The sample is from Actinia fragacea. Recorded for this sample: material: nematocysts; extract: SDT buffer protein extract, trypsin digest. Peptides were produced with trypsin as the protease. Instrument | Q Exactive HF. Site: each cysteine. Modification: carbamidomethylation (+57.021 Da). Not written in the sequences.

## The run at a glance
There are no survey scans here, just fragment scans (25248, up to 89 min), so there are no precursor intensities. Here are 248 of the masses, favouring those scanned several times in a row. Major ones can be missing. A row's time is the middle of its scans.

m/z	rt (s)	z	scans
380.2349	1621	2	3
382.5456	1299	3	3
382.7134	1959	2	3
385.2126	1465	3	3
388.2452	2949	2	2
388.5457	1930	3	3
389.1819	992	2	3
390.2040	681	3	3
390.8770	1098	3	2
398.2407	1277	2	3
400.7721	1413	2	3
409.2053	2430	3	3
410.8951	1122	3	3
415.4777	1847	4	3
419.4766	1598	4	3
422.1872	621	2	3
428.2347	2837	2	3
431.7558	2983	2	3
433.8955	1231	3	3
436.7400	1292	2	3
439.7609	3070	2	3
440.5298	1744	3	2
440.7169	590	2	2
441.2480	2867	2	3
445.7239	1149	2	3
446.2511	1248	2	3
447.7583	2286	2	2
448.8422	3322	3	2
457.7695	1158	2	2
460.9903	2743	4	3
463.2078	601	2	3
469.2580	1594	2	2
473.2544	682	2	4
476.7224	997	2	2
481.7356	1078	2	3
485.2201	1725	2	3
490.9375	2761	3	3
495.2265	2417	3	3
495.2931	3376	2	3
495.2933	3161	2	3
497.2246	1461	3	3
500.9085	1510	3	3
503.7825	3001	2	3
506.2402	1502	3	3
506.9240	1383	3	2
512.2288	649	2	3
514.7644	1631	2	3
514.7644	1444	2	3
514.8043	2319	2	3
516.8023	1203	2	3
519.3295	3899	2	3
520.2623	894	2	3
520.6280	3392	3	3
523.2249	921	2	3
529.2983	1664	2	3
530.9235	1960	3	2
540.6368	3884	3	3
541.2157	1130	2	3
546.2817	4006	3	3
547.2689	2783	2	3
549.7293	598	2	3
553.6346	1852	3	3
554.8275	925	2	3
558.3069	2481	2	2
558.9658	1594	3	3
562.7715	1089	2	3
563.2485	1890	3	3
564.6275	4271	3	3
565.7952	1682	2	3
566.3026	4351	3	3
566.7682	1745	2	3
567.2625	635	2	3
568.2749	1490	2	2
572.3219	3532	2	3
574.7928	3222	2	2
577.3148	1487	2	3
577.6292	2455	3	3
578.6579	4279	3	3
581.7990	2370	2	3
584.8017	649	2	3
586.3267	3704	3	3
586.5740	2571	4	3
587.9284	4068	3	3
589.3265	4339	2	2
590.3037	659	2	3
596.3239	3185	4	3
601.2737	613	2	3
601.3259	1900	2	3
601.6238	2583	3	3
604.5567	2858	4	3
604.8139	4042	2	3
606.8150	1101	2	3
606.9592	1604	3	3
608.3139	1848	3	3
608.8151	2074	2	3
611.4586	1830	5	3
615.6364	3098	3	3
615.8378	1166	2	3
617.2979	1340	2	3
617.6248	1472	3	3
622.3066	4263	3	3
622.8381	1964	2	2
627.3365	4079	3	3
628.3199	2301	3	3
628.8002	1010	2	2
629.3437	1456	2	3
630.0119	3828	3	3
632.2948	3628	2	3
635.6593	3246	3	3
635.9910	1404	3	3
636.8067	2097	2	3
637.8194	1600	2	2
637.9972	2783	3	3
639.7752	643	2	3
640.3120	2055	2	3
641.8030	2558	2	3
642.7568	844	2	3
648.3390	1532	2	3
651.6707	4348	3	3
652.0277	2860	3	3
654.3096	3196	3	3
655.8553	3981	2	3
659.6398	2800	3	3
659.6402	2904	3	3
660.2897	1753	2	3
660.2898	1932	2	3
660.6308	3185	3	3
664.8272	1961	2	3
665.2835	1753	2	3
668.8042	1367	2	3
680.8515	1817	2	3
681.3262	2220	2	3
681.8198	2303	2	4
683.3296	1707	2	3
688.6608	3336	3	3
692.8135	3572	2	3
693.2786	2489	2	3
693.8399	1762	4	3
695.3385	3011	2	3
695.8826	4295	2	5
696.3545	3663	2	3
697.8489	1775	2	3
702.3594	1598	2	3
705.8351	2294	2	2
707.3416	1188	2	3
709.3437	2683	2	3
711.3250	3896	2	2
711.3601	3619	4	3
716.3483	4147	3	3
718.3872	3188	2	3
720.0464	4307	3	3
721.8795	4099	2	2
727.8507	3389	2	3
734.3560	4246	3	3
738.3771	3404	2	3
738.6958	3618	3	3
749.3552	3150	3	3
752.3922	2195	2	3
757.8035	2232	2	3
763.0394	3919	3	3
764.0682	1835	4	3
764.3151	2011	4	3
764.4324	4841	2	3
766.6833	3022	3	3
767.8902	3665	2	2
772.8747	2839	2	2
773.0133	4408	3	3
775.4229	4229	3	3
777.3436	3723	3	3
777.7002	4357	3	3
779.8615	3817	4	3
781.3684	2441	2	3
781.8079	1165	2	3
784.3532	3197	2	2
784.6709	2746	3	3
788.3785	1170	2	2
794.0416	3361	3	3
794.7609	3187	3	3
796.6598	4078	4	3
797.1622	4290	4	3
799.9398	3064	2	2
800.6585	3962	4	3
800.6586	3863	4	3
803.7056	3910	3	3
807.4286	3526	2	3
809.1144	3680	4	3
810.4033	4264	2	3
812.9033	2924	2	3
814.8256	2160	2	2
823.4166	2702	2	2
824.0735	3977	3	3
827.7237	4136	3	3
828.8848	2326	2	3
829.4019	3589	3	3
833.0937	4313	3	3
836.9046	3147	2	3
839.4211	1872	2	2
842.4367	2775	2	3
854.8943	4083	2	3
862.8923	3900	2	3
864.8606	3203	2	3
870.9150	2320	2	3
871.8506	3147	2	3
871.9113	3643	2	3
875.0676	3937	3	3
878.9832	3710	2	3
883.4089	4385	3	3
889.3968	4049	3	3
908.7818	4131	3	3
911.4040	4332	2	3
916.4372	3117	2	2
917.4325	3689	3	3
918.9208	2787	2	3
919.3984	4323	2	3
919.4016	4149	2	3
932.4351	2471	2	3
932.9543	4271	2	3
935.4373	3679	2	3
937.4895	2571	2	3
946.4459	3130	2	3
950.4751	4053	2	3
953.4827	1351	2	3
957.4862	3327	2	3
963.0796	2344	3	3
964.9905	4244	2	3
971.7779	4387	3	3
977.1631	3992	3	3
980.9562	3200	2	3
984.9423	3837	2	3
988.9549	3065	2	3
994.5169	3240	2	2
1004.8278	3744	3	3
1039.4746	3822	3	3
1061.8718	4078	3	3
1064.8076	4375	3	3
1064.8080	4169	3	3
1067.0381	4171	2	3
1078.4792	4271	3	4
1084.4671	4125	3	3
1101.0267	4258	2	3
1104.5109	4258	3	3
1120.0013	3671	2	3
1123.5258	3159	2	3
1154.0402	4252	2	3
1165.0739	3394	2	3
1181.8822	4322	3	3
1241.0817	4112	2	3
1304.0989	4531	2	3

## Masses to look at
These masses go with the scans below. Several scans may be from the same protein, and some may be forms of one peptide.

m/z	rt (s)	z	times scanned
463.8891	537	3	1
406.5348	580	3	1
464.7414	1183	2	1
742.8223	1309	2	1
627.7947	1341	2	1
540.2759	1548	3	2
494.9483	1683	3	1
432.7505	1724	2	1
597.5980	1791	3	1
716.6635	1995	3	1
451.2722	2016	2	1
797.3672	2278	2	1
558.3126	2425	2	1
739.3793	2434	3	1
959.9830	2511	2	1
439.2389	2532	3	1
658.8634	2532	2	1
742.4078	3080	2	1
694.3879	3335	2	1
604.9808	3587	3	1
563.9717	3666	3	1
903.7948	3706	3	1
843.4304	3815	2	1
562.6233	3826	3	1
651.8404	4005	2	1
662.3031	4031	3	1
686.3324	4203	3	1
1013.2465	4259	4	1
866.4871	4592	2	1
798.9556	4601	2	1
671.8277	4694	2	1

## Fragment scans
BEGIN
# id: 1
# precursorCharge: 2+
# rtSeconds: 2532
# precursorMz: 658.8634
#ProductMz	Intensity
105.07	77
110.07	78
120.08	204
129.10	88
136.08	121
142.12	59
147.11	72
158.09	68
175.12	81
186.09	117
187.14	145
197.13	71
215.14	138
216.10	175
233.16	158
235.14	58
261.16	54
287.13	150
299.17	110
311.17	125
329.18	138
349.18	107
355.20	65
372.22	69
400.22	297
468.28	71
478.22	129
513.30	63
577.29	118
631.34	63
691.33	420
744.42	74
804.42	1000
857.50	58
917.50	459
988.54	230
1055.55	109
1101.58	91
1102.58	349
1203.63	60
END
Top candidate: none found

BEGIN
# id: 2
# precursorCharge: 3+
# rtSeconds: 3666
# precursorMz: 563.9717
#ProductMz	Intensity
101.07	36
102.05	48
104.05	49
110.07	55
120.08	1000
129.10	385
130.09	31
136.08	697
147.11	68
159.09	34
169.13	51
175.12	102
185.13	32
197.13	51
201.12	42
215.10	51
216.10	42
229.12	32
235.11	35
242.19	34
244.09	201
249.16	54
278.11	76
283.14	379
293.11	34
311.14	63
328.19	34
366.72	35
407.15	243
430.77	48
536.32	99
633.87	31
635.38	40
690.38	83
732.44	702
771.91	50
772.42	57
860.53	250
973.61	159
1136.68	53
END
Top candidate: unidentified

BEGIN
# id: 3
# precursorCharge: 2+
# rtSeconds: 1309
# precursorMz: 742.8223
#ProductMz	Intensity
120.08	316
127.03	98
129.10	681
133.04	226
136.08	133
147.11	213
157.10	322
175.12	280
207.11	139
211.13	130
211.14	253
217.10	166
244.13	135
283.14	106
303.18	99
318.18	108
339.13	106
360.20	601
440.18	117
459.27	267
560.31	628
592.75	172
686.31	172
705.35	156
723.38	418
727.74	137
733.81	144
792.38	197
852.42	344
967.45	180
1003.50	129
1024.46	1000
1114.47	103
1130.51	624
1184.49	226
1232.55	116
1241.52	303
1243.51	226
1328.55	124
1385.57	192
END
Top candidate: VGSGCGDEYTVGQR
How sure: near certain, 99%
From: Uncharacterized protein LOC116308013 (LOC116308013, A0A6P8J3J6, Actinia tenebrosa)
Fragment annotation: a2 (129.10), imm(C(cam)) (133.04), imm(Y) (136.08), b2 (157.10), y1 (175.12), b3 (244.13), b4-H2O (283.14), y2 (303.18), y3 (360.20), y4 (459.27), y5 (560.31), y10++ (592.75), y6 (723.38), precursor-H2O++ (733.81), y7 (852.42), y8 (967.45), y9 (1024.46), y10 (1184.49), y11 (1241.52), y12 (1328.55), y13 (1385.57)

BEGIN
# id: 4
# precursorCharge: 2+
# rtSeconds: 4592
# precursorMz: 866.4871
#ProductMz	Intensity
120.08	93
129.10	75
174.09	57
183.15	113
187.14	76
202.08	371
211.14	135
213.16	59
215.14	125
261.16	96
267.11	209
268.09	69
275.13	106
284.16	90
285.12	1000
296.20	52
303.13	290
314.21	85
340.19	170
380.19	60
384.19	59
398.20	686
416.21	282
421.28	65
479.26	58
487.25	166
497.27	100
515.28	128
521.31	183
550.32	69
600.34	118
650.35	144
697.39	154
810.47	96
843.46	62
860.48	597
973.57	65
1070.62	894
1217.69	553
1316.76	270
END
Top candidate: NSTIVFPLPIEFLNK
How sure: near certain, 99%
From: Band 7 protein AGAP004871-like (LOC116304132, A0A6P8ITX9, Actinia tenebrosa)
Fragment annotation: imm(F) (120.08), y1-H2O (129.10), a2 (174.09), PL-CO internal (183.15), TI-CO internal (187.14), b2 (202.08), PL internal (211.14), IV internal (213.16), TI internal (215.14), y2 (261.16), a3 (275.13), b3-H2O (285.12), TIV-H2O internal (296.20), b3 (303.13), TIV internal (314.21), PIE internal (340.19), b4-H2O (398.20), b4 (416.21), PLPI internal (421.28), PIEF internal (487.25), b5-H2O (497.27), b5 (515.28), y4 (521.31), PLPIE internal (550.32), y10-H2O++ (600.34), y5 (650.35), PLPIEF internal (697.39), y7-NH3 (843.46), y7 (860.48), y8 (973.57), y9 (1070.62), y10 (1217.69), y11 (1316.76)

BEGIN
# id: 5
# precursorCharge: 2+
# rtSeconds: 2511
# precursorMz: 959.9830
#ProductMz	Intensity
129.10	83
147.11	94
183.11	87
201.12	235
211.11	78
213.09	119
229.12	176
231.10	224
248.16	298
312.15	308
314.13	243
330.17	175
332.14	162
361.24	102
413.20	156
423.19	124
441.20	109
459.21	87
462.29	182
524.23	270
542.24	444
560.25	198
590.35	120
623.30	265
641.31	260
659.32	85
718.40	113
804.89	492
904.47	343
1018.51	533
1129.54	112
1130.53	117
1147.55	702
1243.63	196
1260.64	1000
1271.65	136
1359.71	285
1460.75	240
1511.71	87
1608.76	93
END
Top candidate: no peptide assigned

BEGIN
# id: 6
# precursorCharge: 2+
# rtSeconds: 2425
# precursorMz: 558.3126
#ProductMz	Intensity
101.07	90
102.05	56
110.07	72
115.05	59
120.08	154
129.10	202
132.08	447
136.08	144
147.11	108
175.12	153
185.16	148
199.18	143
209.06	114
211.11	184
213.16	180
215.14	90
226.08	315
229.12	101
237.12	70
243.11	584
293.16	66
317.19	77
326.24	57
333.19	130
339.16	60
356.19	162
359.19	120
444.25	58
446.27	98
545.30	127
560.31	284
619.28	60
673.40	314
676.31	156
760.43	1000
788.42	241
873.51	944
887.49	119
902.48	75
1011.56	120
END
Top candidate: NQLSLNLGTR
How sure: near certain, 99%
From: Bleomycin hydrolase (LOC116295917, A0A6P8I4L2, Actinia tenebrosa)
Fragment annotation: imm(Q) (101.07), y1 (175.12), b2-NH3 (226.08), b2 (243.11), y3 (333.19), b3-NH3 (339.16), b3 (356.19), y4 (446.27), y5 (560.31), y6 (673.40), y7 (760.43), y8 (873.51)

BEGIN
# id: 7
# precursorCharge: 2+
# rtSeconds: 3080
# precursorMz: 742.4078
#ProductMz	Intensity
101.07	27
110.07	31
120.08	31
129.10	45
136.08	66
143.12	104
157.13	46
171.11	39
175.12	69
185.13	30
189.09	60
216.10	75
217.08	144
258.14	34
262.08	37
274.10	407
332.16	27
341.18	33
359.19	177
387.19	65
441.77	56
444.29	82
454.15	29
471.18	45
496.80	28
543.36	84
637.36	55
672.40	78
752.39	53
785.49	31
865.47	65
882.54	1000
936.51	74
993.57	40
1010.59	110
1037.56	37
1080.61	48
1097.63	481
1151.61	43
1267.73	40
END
Top candidate: no peptide assigned

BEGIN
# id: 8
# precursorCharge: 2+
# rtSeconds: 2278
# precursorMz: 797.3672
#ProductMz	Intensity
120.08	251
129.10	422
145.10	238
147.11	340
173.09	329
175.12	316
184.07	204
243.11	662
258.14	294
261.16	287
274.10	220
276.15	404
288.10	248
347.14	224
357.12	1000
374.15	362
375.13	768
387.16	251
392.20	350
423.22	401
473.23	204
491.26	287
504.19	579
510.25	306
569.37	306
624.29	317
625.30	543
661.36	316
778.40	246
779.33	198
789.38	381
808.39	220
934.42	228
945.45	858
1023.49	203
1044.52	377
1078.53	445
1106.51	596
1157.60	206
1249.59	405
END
Top candidate: ATGDPENMSTVVMNK
How sure: near certain, 99%
From: Trafficking protein particle complex subunit 12-like (LOC116291990, A0A6P8HJM8, Actinia tenebrosa)
Fragment annotation: y1-H2O (129.10), a2 (145.10), y1 (147.11), b2 (173.09), y2 (261.16), TGD internal (274.10), ENM-H2O internal (357.12), ENM internal (375.13), y3 (392.20), y4 (491.26), y11++ (625.30), y7 (778.40), y9 (1023.49), y11 (1249.59)

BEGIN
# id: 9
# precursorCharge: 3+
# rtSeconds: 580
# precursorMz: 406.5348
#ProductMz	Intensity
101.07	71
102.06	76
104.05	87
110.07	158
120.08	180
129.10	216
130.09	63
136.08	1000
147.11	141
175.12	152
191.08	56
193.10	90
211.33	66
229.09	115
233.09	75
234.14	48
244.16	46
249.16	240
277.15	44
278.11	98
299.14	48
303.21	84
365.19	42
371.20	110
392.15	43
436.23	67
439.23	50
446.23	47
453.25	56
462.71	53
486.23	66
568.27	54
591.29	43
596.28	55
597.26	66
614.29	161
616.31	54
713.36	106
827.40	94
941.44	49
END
Top candidate: LYNNVQDHSK
How sure: near certain, 99%
From: Eukaryotic translation initiation factor 3 subunit I (LOC116295922, A0A6P8I4L7, Actinia tenebrosa)
Fragment annotation: imm(Q) (101.07), imm(H) (110.07), y1-H2O (129.10), y1-NH3 (130.09), imm(Y) (136.08), y1 (147.11), NN internal (229.09), y2 (234.14), a2 (249.16), b2 (277.15), YN internal (278.11), y5-NH3++ (299.14), y3 (371.20), YNN internal (392.15), y8-NH3++ (462.71), y4 (486.23), y5-H2O (596.28), y5-NH3 (597.26), y5 (614.29), y6 (713.36), y7 (827.40), y8 (941.44)
Probable second peptide in the scan: HQVASEETYR [z=3] - y1 (175.12), b3 (365.19), b4 (436.23), y3 (439.23), y4 (568.27)

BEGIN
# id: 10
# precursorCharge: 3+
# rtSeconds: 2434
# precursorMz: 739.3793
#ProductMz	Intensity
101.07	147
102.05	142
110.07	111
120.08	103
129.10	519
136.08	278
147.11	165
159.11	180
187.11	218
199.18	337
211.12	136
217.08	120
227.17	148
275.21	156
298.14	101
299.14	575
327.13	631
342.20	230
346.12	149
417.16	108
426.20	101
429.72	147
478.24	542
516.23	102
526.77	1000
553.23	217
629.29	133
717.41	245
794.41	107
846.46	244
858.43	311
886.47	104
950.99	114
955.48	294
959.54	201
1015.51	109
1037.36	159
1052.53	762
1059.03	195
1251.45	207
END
Top candidate: VSEEAIKQDEQLEAEIEKK
How sure: near certain, 99%
From: Protein phosphatase 1B-like (LOC116297018, A0A6P8HZY8, Actinia tenebrosa)
Fragment annotation: imm(Q) (101.07), imm(E) (102.05), y1-H2O (129.10), y1 (147.11), a2 (159.11), b2 (187.11), y2 (275.21), b3-H2O (298.14), SEEA internal (417.16), b5 (516.23), b11++ (629.29), y6 (717.41), y13++ (794.41), y7 (846.46), y15++ (886.47), y16++ (950.99), y8 (959.54), y17++ (1015.51), y18++ (1059.03)

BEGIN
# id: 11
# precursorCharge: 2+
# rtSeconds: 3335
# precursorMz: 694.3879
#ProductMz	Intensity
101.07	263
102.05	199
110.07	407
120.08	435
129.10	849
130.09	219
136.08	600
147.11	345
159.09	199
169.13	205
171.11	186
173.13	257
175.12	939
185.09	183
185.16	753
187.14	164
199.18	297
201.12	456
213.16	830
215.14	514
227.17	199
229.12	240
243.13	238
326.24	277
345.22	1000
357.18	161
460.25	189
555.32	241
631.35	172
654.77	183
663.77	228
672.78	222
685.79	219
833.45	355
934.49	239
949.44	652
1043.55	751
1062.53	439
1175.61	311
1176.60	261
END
Top candidate: none found

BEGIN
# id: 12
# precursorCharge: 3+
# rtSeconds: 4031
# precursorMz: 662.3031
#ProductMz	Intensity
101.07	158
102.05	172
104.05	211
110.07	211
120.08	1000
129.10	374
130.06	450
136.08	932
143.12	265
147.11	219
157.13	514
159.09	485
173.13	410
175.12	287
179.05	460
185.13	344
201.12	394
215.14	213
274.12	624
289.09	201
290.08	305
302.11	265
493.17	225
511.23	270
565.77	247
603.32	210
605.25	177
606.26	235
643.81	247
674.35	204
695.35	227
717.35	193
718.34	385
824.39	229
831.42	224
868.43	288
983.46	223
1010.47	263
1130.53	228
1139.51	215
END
Top candidate: DWSYFGVFDGHAGANVSR
How sure: near certain, 99%
From: Protein phosphatase 1B-like (LOC116297018, A0A6P8HZY8, Actinia tenebrosa)
Fragment annotation: imm(H) (110.07), imm(F) (120.08), imm(Y) (136.08), imm(W) (159.09), y1 (175.12), a2 (274.12), b2 (302.11), y11++ (565.77), y6 (603.32), y13++ (643.81), y7 (674.35), y14++ (717.35), y9 (868.43), y10 (983.46), y11 (1130.53)

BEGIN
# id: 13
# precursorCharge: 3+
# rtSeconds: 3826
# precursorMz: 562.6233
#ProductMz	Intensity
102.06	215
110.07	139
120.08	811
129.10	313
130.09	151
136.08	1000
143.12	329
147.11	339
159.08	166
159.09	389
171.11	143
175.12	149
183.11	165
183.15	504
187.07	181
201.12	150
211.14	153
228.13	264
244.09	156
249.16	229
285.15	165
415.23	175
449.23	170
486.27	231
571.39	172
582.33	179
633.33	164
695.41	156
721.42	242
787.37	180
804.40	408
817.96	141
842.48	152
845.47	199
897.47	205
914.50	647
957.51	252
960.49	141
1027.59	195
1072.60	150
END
Top candidate: LYTVEYLGNFANGPK
How sure: very likely, 90%
From: Bleomycin hydrolase (LOC116295917, A0A6P8I4L2, Actinia tenebrosa)
Fragment annotation: imm(E) (102.06), imm(F) (120.08), y1-H2O (129.10), y1-NH3 (130.09), imm(Y) (136.08), y1 (147.11), a2 (249.16), LGN internal (285.15), y4 (415.23), y5 (486.27), y6 (633.33), y8-NH3 (787.37), y8 (804.40)

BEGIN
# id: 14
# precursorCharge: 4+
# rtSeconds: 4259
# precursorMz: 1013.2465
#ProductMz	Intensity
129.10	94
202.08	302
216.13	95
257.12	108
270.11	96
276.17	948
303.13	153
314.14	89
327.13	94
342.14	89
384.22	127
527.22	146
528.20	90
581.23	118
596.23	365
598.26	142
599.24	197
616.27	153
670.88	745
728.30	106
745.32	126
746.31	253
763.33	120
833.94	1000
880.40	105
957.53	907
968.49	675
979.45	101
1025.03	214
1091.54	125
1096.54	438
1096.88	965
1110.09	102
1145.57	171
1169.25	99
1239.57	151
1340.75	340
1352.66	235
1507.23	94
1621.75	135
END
Top candidate: AEGSESALAGLSTQQISQIQTAFNCDPKNQLSLNLGTR picked at isotope +2
How sure: long shot, 15%
Next best: AEGSESALAGLSTQQ[Deamidated]ISQIQTAFNCDPKNQLSLNLGTR picked at isotope +1 (long shot, 15%); AEGSESALAGLSTQ[Deamidated]QISQIQTAFNCDPKNQLSLNLGTR picked at isotope +1 (long shot, 15%); AEGSESALAGLSTQQISQ[Deamidated]IQTAFNCDPKNQLSLNLGTR picked at isotope +1 (long shot, 10%)
From: Bleomycin hydrolase (LOC116295917, A0A6P8I4L2, Actinia tenebrosa), if the peptide is right
Fragment annotation (first sequence): y2 (276.17), b4-H2O (327.13), y12++ (670.88), b8 (745.32), y20++ (1145.57), y12 (1340.75)

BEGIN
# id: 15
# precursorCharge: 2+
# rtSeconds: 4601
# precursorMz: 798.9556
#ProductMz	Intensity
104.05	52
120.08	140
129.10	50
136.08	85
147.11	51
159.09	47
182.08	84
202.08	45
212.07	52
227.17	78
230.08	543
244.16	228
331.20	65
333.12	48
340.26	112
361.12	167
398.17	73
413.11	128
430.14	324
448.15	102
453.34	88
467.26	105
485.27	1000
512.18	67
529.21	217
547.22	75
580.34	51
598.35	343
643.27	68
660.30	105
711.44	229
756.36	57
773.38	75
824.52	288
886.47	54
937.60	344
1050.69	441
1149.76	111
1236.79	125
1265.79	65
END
Top candidate: DNMSVIILLLPGSPK
How sure: near certain, 99%
From: Protein phosphatase 1B-like (LOC116297018, A0A6P8HZY8, Actinia tenebrosa)
Fragment annotation: imm(M) (104.05), y1-H2O (129.10), y1 (147.11), a2 (202.08), b2-H2O (212.07), II internal (227.17), b2 (230.08), y2 (244.16), y3 (331.20), a3 (333.12), IIL internal (340.26), b3 (361.12), b4-H2O (430.14), b4 (448.15), IILL internal (453.34), y5-H2O (467.26), y5 (485.27), b5-H2O (529.21), b5 (547.22), y6-H2O (580.34), y6 (598.35), b6-NH3 (643.27), b6 (660.30), y7 (711.44), b7-NH3 (756.36), b7 (773.38), y8 (824.52), b8 (886.47), y9 (937.60), y10 (1050.69), y11 (1149.76), y12 (1236.79)

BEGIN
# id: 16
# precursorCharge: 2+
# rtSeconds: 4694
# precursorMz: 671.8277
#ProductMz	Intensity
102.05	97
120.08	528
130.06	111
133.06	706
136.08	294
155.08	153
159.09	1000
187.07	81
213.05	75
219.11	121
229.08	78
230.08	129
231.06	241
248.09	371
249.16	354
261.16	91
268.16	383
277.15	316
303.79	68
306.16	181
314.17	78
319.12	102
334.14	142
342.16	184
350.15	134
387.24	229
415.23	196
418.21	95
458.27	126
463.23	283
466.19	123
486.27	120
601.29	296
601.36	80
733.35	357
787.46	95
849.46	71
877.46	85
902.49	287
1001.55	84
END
Top candidate: LYWFPGLFADN
How sure: near certain, 99%
From: Vacuolar-sorting protein SNF8 (LOC116306148, A0A6P8J358, Actinia tenebrosa)
Fragment annotation: imm(F) (120.08), y1 (133.06), imm(Y) (136.08), PG internal (155.08), imm(W) (159.09), AD internal (187.07), FA internal (219.11), y2-H2O (230.08), y2-NH3 (231.06), y2 (248.09), a2 (249.16), LF internal (261.16), PGL internal (268.16), b2 (277.15), y3 (319.12), FAD internal (334.14), YW internal (350.15), FPGL internal (415.23), b3 (463.23), y4 (466.19), PGLFA internal (486.27), PGLFAD internal (601.29), y7 (733.35), a7 (849.46), b7 (877.46)

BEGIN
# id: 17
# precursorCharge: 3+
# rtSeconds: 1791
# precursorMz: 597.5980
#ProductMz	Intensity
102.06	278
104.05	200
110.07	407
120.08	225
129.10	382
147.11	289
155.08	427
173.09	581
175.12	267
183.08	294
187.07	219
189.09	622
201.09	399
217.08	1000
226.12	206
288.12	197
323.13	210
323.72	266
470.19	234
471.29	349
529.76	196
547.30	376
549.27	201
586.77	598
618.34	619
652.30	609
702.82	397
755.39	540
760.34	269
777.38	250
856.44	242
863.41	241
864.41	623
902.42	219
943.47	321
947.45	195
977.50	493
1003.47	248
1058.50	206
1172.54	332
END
Top candidate: EAADTMNDSTHAMQLR
How sure: near certain, 99%
From: Band 7 protein AGAP004871-like (LOC116304132, A0A6P8ITX9, Actinia tenebrosa)
Fragment annotation: a1 (102.06), imm(M) (104.05), imm(H) (110.07), a2 (173.09), y1 (175.12), b2-H2O (183.08), AD internal (187.07), ST internal (189.09), b2 (201.09), DT internal (217.08), ADT internal (288.12), b5-H2O (470.19), y9++ (529.76), y4 (547.30), y10++ (586.77), y5 (618.34), y11++ (652.30), y12++ (702.82), y6 (755.39), y13++ (760.34), y7 (856.44), y8 (943.47), y9 (1058.50), y10 (1172.54)

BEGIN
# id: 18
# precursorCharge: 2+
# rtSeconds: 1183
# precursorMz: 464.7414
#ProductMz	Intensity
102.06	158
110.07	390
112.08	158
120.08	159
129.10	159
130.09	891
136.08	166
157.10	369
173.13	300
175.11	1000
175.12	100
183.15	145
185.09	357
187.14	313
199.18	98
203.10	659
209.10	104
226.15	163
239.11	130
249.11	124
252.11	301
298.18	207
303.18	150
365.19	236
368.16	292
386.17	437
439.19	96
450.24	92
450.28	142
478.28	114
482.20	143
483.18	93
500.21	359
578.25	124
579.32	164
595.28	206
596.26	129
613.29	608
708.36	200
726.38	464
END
Top candidate: TTILNHTE
How sure: near certain, 99%
From: Glutamine synthetase (LOC116301296, A0A6P8II22, Actinia tenebrosa)
Fragment annotation: imm(E) (102.06), imm(H) (110.07), a2 (175.11), b2-H2O (185.09), b2 (203.10), HT internal (239.11), y2 (249.11), NH internal (252.11), b3-H2O (298.18), LNH internal (365.19), y3-H2O (368.16), y3 (386.17), ILNH internal (478.28), y4-H2O (482.20), y4-NH3 (483.18), y4 (500.21), y5-H2O (595.28), y5-NH3 (596.26), y5 (613.29), y6-H2O (708.36), y6 (726.38)

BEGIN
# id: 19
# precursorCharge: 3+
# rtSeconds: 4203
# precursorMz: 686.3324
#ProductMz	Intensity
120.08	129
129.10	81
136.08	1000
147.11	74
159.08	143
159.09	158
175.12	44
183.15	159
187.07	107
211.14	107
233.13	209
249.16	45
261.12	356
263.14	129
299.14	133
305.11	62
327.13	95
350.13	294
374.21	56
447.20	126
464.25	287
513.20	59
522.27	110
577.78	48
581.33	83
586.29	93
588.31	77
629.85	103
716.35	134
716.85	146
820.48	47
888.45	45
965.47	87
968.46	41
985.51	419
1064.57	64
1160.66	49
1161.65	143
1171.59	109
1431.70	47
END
Top candidate: DAYYLPYWPSSHLPGYK
How sure: near certain, 99%
From: Uncharacterized protein LOC116298550 (LOC116298550, A0A6P8I4U7, Actinia tenebrosa)
Fragment annotation: y1-H2O (129.10), imm(Y) (136.08), y1 (147.11), a2 (159.08), imm(W) (159.09), LP-CO internal (183.15), b2 (187.07), LP internal (211.14), PY-CO internal (233.13), PY internal (261.12), YY-CO internal (299.14), YY internal (327.13), b3 (350.13), YLP internal (374.21), PYW internal (447.20), y4 (464.25), b4 (513.20), PSSHL internal (522.27), y10-NH3++ (577.78), y10++ (586.29), y12++ (716.35), y12++ 13C (716.85), y8 (888.45), y9 (985.51), y10 (1171.59), y12 (1431.70)

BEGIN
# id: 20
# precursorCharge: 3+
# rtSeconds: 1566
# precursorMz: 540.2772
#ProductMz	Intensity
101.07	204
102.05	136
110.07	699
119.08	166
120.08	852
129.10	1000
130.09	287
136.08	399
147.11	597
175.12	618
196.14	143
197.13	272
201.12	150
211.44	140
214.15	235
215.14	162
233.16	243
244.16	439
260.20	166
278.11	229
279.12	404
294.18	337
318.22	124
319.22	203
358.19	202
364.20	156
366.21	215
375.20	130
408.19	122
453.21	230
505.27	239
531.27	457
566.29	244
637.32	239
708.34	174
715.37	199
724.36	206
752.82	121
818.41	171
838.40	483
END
Top candidate: FLTAHGQGVGQYGQR
How sure: toss-up, 40%
From: Trafficking protein particle complex subunit 12-like (LOC116291990, A0A6P8HJM8, Actinia tenebrosa), if the peptide is right
Fragment annotation: imm(Q) (101.07), imm(H) (110.07), imm(F) (120.08), imm(Y) (136.08), y1 (175.12), a2 (233.16), y6 (708.34)

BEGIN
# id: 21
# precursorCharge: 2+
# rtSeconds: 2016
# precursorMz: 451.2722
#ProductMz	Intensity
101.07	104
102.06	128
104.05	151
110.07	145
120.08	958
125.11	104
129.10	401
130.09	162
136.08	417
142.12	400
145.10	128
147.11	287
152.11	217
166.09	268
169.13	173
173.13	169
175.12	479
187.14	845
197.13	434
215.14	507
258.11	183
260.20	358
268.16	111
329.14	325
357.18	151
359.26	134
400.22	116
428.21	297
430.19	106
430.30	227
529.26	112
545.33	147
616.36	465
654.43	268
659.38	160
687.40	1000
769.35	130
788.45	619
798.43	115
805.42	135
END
Top candidate: LTAADAVLK
How sure: near certain, 99%
From: Enhancer of mRNA-decapping protein 4-like isoform X1 (LOC116289775, A0A6P8H813, Actinia tenebrosa)
Fragment annotation: y1-H2O (129.10), y1-NH3 (130.09), y1 (147.11), a2 (187.14), b2-H2O (197.13), b2 (215.14), AAD internal (258.11), y2 (260.20), b3-H2O (268.16), AADA internal (329.14), ADAV internal (357.18), y3 (359.26), y4 (430.30), y5 (545.33), y6 (616.36), y7 (687.40), y8 (788.45)

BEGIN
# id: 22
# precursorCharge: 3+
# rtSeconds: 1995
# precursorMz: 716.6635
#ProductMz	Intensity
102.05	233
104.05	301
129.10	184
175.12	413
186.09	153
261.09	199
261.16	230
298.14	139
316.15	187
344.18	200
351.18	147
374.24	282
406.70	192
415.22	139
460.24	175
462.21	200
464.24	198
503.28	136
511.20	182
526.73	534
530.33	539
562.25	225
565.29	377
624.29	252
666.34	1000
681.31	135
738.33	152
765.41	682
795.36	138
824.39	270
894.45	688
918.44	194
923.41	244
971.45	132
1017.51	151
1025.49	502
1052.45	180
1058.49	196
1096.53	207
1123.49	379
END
Top candidate: NHVCIGGGQEAMEVTTTSTR
How sure: near certain, 99%
From: Eukaryotic translation initiation factor 3 subunit I (LOC116295922, A0A6P8I4L7, Actinia tenebrosa)
Fragment annotation: imm(E) (102.05), imm(M) (104.05), y1 (175.12), GQ internal (186.09), ME internal (261.09), b3 (351.18), b9++ (462.21), y4 (464.24), b4 (511.20), b10++ (526.73), b11++ (562.25), y5 (565.29), b5 (624.29), y6 (666.34), b6 (681.31), b7 (738.33), y7 (765.41), b8 (795.36), y8 (894.45), b9 (923.41), y9 (1025.49), b10 (1052.45), y10 (1096.53), b11 (1123.49)

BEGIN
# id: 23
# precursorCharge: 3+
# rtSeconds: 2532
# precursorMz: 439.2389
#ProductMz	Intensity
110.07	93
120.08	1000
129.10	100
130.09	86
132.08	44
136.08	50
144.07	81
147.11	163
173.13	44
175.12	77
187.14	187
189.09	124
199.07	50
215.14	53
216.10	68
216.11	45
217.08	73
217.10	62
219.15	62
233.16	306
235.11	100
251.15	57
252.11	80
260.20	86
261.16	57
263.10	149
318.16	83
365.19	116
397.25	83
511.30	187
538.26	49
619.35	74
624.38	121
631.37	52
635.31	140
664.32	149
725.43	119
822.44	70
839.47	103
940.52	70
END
Top candidate: LFDTNTLNHLK
How sure: near certain, 99%
From: Eukaryotic translation initiation factor 3 subunit I (LOC116295922, A0A6P8I4L7, Actinia tenebrosa)
Fragment annotation: imm(H) (110.07), imm(F) (120.08), y1-H2O (129.10), y1-NH3 (130.09), y1 (147.11), TL-CO internal (187.14), DT-CO internal (189.09), DT-H2O internal (199.07), TL internal (215.14), TN internal (216.10), DT internal (217.08), a2 (233.16), FD-CO internal (235.11), HL internal (251.15), NH internal (252.11), y2 (260.20), b2 (261.16), FD internal (263.10), LNH internal (365.19), y3 (397.25), y4 (511.30), y5 (624.38), y6 (725.43), y7-NH3 (822.44), y7 (839.47), y8 (940.52)

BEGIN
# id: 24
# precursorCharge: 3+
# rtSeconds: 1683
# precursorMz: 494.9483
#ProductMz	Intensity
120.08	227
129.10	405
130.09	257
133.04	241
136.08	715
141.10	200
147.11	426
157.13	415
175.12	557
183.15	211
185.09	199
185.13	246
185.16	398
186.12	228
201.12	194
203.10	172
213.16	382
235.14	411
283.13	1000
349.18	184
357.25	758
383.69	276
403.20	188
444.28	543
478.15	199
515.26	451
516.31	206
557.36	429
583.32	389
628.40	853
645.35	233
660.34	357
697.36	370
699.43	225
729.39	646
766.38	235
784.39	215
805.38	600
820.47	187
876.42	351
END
Top candidate: TERPVNSAALSPIK
How sure: near certain, 99%
From: Eukaryotic translation initiation factor 3 subunit I (LOC116295922, A0A6P8I4L7, Actinia tenebrosa)
Fragment annotation: y1-H2O (129.10), y1-NH3 (130.09), y1 (147.11), a2 (203.10), b6++ (349.18), y3 (357.25), b7-H2O++ (383.69), y4 (444.28), y5 (557.36), b5 (583.32), y6 (628.40), b13-NH3++ (660.34), b6 (697.36), y7 (699.43), b7-H2O (766.38), b7 (784.39)

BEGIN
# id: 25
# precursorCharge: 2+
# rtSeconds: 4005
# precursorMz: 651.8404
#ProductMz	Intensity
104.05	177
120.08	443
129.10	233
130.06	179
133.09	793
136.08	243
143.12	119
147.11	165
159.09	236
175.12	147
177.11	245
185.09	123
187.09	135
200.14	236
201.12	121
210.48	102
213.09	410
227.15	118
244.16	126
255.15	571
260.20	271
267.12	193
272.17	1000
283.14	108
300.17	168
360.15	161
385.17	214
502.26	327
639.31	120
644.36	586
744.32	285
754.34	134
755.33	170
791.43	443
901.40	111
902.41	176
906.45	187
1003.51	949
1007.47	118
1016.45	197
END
Top candidate: WLPDFPTADIK
How sure: near certain, 99%
From: Uncharacterized protein LOC116298550 (LOC116298550, A0A6P8I4U7, Actinia tenebrosa)
Fragment annotation: imm(F) (120.08), y1-H2O (129.10), y1 (147.11), imm(W) (159.09), PD-CO internal (185.09), PD internal (213.09), y2 (260.20), a2 (272.17), b2 (300.17), PDF internal (360.15), PTAD internal (385.17), y9++ (502.26), y6 (644.36), y7 (791.43), y8 (906.45), y9 (1003.51)

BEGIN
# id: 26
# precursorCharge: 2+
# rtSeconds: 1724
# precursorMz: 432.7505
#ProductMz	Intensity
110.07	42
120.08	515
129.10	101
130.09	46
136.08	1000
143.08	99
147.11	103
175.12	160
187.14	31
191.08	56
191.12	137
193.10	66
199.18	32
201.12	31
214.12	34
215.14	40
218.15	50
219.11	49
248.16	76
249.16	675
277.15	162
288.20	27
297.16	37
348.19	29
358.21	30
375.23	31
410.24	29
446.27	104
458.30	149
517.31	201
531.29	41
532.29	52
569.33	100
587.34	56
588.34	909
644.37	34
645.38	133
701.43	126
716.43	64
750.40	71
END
Top candidate: YLAAASLR
How sure: near certain, 99%
From: Bleomycin hydrolase (LOC116295917, A0A6P8I4L2, Actinia tenebrosa)
Fragment annotation: imm(Y) (136.08), AA internal (143.08), y1 (175.12), SL internal (201.12), AAA internal (214.12), a2 (249.16), b2 (277.15), y2 (288.20), b3 (348.19), y3-NH3 (358.21), y3 (375.23), y4 (446.27), y5 (517.31), y6 (588.34), y7 (701.43)

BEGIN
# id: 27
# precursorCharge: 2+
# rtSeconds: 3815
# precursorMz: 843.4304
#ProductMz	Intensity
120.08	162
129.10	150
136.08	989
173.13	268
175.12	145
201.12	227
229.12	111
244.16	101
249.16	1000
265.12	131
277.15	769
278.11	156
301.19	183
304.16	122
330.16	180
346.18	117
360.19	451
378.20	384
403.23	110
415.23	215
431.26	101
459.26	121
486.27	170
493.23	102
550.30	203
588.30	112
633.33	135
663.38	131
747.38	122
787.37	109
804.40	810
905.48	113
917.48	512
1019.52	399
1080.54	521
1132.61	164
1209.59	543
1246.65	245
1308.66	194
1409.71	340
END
Same neutral mass as scan 13, at another charge and at about the same time. Recurring here: scan 13's y4, y5, y6 and y8.
Top candidate: LYTVEYLGNFANGPK
How sure: near certain, 99%
From: Bleomycin hydrolase (LOC116295917, A0A6P8I4L2, Actinia tenebrosa)
Fragment annotation: imm(F) (120.08), y1-H2O (129.10), imm(Y) (136.08), TV-CO internal (173.13), TV internal (201.12), VE internal (229.12), y2 (244.16), a2 (249.16), YT internal (265.12), b2 (277.15), y3 (301.19), TVE internal (330.16), b3-H2O (360.19), b3 (378.20), y4 (415.23), b4-H2O (459.26), y5 (486.27), YTVE internal (493.23), b5-H2O (588.30), y6 (633.33), y7 (747.38), y8-NH3 (787.37), y8 (804.40), y9 (917.48), y10 (1080.54), y11 (1209.59), y12 (1308.66), y13 (1409.71)

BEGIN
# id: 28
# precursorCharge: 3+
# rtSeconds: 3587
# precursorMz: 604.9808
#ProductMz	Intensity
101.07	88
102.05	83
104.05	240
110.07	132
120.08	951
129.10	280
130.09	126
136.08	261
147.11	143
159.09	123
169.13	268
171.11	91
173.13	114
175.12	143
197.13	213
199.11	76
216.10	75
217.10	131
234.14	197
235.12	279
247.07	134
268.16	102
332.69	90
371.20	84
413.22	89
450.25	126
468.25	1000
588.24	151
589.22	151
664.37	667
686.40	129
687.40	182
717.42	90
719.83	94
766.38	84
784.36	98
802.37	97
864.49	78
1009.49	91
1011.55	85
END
Top candidate: QDFNTPVFSIPVPHSK
How sure: very likely, 90%
From: Eukaryotic translation initiation factor 3 subunit I (LOC116295922, A0A6P8I4L7, Actinia tenebrosa)
Fragment annotation: a1 (101.07), imm(H) (110.07), imm(F) (120.08), y1-H2O (129.10), y1-NH3 (130.09), y1 (147.11), PV-CO internal (169.13), TP-CO internal (171.11), PV internal (197.13), TP internal (199.11), a2 (216.10), y2 (234.14), PH internal (235.12), y6++ (332.69), y3 (371.20), y4-H2O (450.25), y4 (468.25), b5-H2O (588.24), b5-NH3 (589.22), y6 (664.37), b7-H2O (784.36), b7 (802.37), y8 (864.49), y9 (1011.55)

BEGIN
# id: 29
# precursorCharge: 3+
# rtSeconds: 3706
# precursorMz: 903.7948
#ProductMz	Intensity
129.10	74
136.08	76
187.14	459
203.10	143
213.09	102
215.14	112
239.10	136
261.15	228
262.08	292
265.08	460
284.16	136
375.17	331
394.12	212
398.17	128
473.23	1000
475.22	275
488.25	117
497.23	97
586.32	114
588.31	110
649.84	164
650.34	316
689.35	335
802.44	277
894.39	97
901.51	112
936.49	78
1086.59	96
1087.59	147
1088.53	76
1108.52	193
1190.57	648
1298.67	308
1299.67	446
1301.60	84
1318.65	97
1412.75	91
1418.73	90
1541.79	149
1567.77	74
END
Top candidate: TIDEGLQDHVPIVTTGSMQVIPDNK picked at isotope +2
How sure: very likely, 85%
From: Uncharacterized protein LOC116298550 (LOC116298550, A0A6P8I4U7, Actinia tenebrosa)
Fragment annotation: y1-H2O (129.10), a2 (187.14), b2 (215.14), y2 (261.15), y4 (473.23), y5 (586.32), y10 (1088.53), b10 (1108.52), b12 (1318.65)

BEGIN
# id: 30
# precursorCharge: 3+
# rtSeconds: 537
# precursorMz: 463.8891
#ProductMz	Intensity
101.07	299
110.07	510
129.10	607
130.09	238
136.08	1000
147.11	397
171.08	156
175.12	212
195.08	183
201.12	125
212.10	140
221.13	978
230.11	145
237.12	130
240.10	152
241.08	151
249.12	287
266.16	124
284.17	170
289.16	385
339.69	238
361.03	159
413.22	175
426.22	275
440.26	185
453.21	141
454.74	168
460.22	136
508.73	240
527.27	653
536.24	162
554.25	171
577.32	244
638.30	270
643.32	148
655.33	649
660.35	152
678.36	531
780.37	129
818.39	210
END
Top candidate: QEVNTYQTHNR
How sure: near certain, 99%
From: Enhancer of mRNA-decapping protein 4-like isoform X1 (LOC116289775, A0A6P8H813, Actinia tenebrosa)
Fragment annotation: a1 (101.07), imm(H) (110.07), imm(Y) (136.08), y1 (175.12), a2 (230.11), b2-H2O (240.10), b2-NH3 (241.08), y2 (289.16), y3 (426.22), b4-H2O (453.21), y7++ (460.22), y8-NH3++ (508.73), y4 (527.27), b5-H2O (554.25), y5-NH3 (638.30), y5 (655.33), y6 (818.39)

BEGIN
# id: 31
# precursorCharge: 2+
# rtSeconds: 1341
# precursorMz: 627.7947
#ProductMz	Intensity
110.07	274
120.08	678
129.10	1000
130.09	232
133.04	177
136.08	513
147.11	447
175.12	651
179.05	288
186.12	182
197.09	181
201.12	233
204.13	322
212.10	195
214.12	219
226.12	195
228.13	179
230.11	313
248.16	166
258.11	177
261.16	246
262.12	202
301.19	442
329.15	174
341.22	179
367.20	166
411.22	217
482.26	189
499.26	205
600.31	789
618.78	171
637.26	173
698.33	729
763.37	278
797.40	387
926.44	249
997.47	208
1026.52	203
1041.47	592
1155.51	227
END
Top candidate: VNDEVSEAYTK
How sure: near certain, 99%
From: Caspase-8 (LOC116297720, A0A6P8I241, Actinia tenebrosa)
Fragment annotation: y1-H2O (129.10), y1-NH3 (130.09), imm(Y) (136.08), y1 (147.11), a2 (186.12), b2-NH3 (197.09), b2 (214.12), y2 (248.16), b3 (329.15), y3 (411.22), y4 (482.26), y6 (698.33), y7 (797.40), y8 (926.44), y9 (1041.47), y10 (1155.51)

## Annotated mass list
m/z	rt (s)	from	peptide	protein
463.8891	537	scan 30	QEVNTYQTHNR	Enhancer of mRNA-decapping protein 4-like isoform X1 (A0A6P8H813)
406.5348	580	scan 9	LYNNVQDHSK	Eukaryotic translation initiation factor 3 subunit I (A0A6P8I4L7)
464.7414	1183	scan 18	TTILNHTE	Glutamine synthetase (A0A6P8II22)
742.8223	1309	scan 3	VGSGCGDEYTVGQR	Uncharacterized protein LOC116308013 (A0A6P8J3J6)
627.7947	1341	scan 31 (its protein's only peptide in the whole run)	VNDEVSEAYTK	Caspase-8 (A0A6P8I241) (rests on one peptide)
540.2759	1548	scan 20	FLTAHGQGVGQYGQR (only a guess)	Trafficking protein particle complex subunit 12-like (A0A6P8HJM8), if the peptide is right
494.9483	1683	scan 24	TERPVNSAALSPIK	Eukaryotic translation initiation factor 3 subunit I (A0A6P8I4L7)
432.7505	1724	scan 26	YLAAASLR	Bleomycin hydrolase (A0A6P8I4L2)
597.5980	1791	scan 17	EAADTMNDSTHAMQLR	Band 7 protein AGAP004871-like (A0A6P8ITX9)
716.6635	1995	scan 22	NHVCIGGGQEAMEVTTTSTR	Eukaryotic translation initiation factor 3 subunit I (A0A6P8I4L7)
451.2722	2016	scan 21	LTAADAVLK	Enhancer of mRNA-decapping protein 4-like isoform X1 (A0A6P8H813)
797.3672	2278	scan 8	ATGDPENMSTVVMNK	Trafficking protein particle complex subunit 12-like (A0A6P8HJM8)
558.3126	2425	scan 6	NQLSLNLGTR	Bleomycin hydrolase (A0A6P8I4L2)
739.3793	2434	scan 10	VSEEAIKQDEQLEAEIEKK	Protein phosphatase 1B-like (A0A6P8HZY8)
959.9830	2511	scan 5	unknown	-
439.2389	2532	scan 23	LFDTNTLNHLK	Eukaryotic translation initiation factor 3 subunit I (A0A6P8I4L7)
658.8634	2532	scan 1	unknown	-
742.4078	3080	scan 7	unknown	-
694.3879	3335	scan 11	unknown	-
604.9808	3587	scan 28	QDFNTPVFSIPVPHSK	Eukaryotic translation initiation factor 3 subunit I (A0A6P8I4L7)
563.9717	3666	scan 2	unknown	-
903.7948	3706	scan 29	TIDEGLQDHVPIVTTGSMQVIPDNK picked at isotope +2	Uncharacterized protein LOC116298550 (A0A6P8I4U7)
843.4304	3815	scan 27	LYTVEYLGNFANGPK	Bleomycin hydrolase (A0A6P8I4L2)
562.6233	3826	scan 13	LYTVEYLGNFANGPK	Bleomycin hydrolase (A0A6P8I4L2)
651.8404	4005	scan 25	WLPDFPTADIK	Uncharacterized protein LOC116298550 (A0A6P8I4U7)
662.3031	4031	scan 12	DWSYFGVFDGHAGANVSR	Protein phosphatase 1B-like (A0A6P8HZY8)
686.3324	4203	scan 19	DAYYLPYWPSSHLPGYK	Uncharacterized protein LOC116298550 (A0A6P8I4U7)
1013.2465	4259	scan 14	AEGSESALAGLSTQQISQIQTAFNCDPKNQLSLNLGTR picked at isotope +2 (only a guess)	Bleomycin hydrolase (A0A6P8I4L2), if the peptide is right
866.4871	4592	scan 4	NSTIVFPLPIEFLNK	Band 7 protein AGAP004871-like (A0A6P8ITX9)
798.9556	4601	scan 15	DNMSVIILLLPGSPK	Protein phosphatase 1B-like (A0A6P8HZY8)
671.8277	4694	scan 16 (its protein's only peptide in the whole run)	LYWFPGLFADN	Vacuolar-sorting protein SNF8 (A0A6P8J358) (rests on one peptide)

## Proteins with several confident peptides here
- Scans 4 and 17: 2 peptides of Band 7 protein AGAP004871-like (LOC116304132, A0A6P8ITX9, Actinia tenebrosa). These scans cover residues 276-291 and 304-318 of its 321 residues.
- Scans 6, 13, 26 and 27: 3 peptides of Bleomycin hydrolase (LOC116295917, A0A6P8I4L2, Actinia tenebrosa). These scans cover residues 30-39, 286-300 and 313-320 of its 488 residues. Scan 14 may belong here too.
- Scans 9, 22, 23, 24 and 28: 5 peptides of Eukaryotic translation initiation factor 3 subunit I (LOC116295922, A0A6P8I4L7, Actinia tenebrosa). These scans cover residues 129-144, 177-186, 211-221 and 225-258 of its 322 residues.
- Scans 10, 12 and 15: 3 peptides of Protein phosphatase 1B-like (LOC116297018, A0A6P8HZY8, Actinia tenebrosa). These scans cover residues 52-69 and 285-318 of its 393 residues.
- Scans 19, 25 and 29: 3 peptides of Uncharacterized protein LOC116298550 (LOC116298550, A0A6P8I4U7, Actinia tenebrosa). These scans cover residues 19-35 and 90-125 of its 390 residues.
- Scans 21 and 30: 2 peptides of Enhancer of mRNA-decapping protein 4-like isoform X1 (LOC116289775, A0A6P8H813, Actinia tenebrosa). These scans cover residues 907-917 and 1023-1031 of its 1347 residues.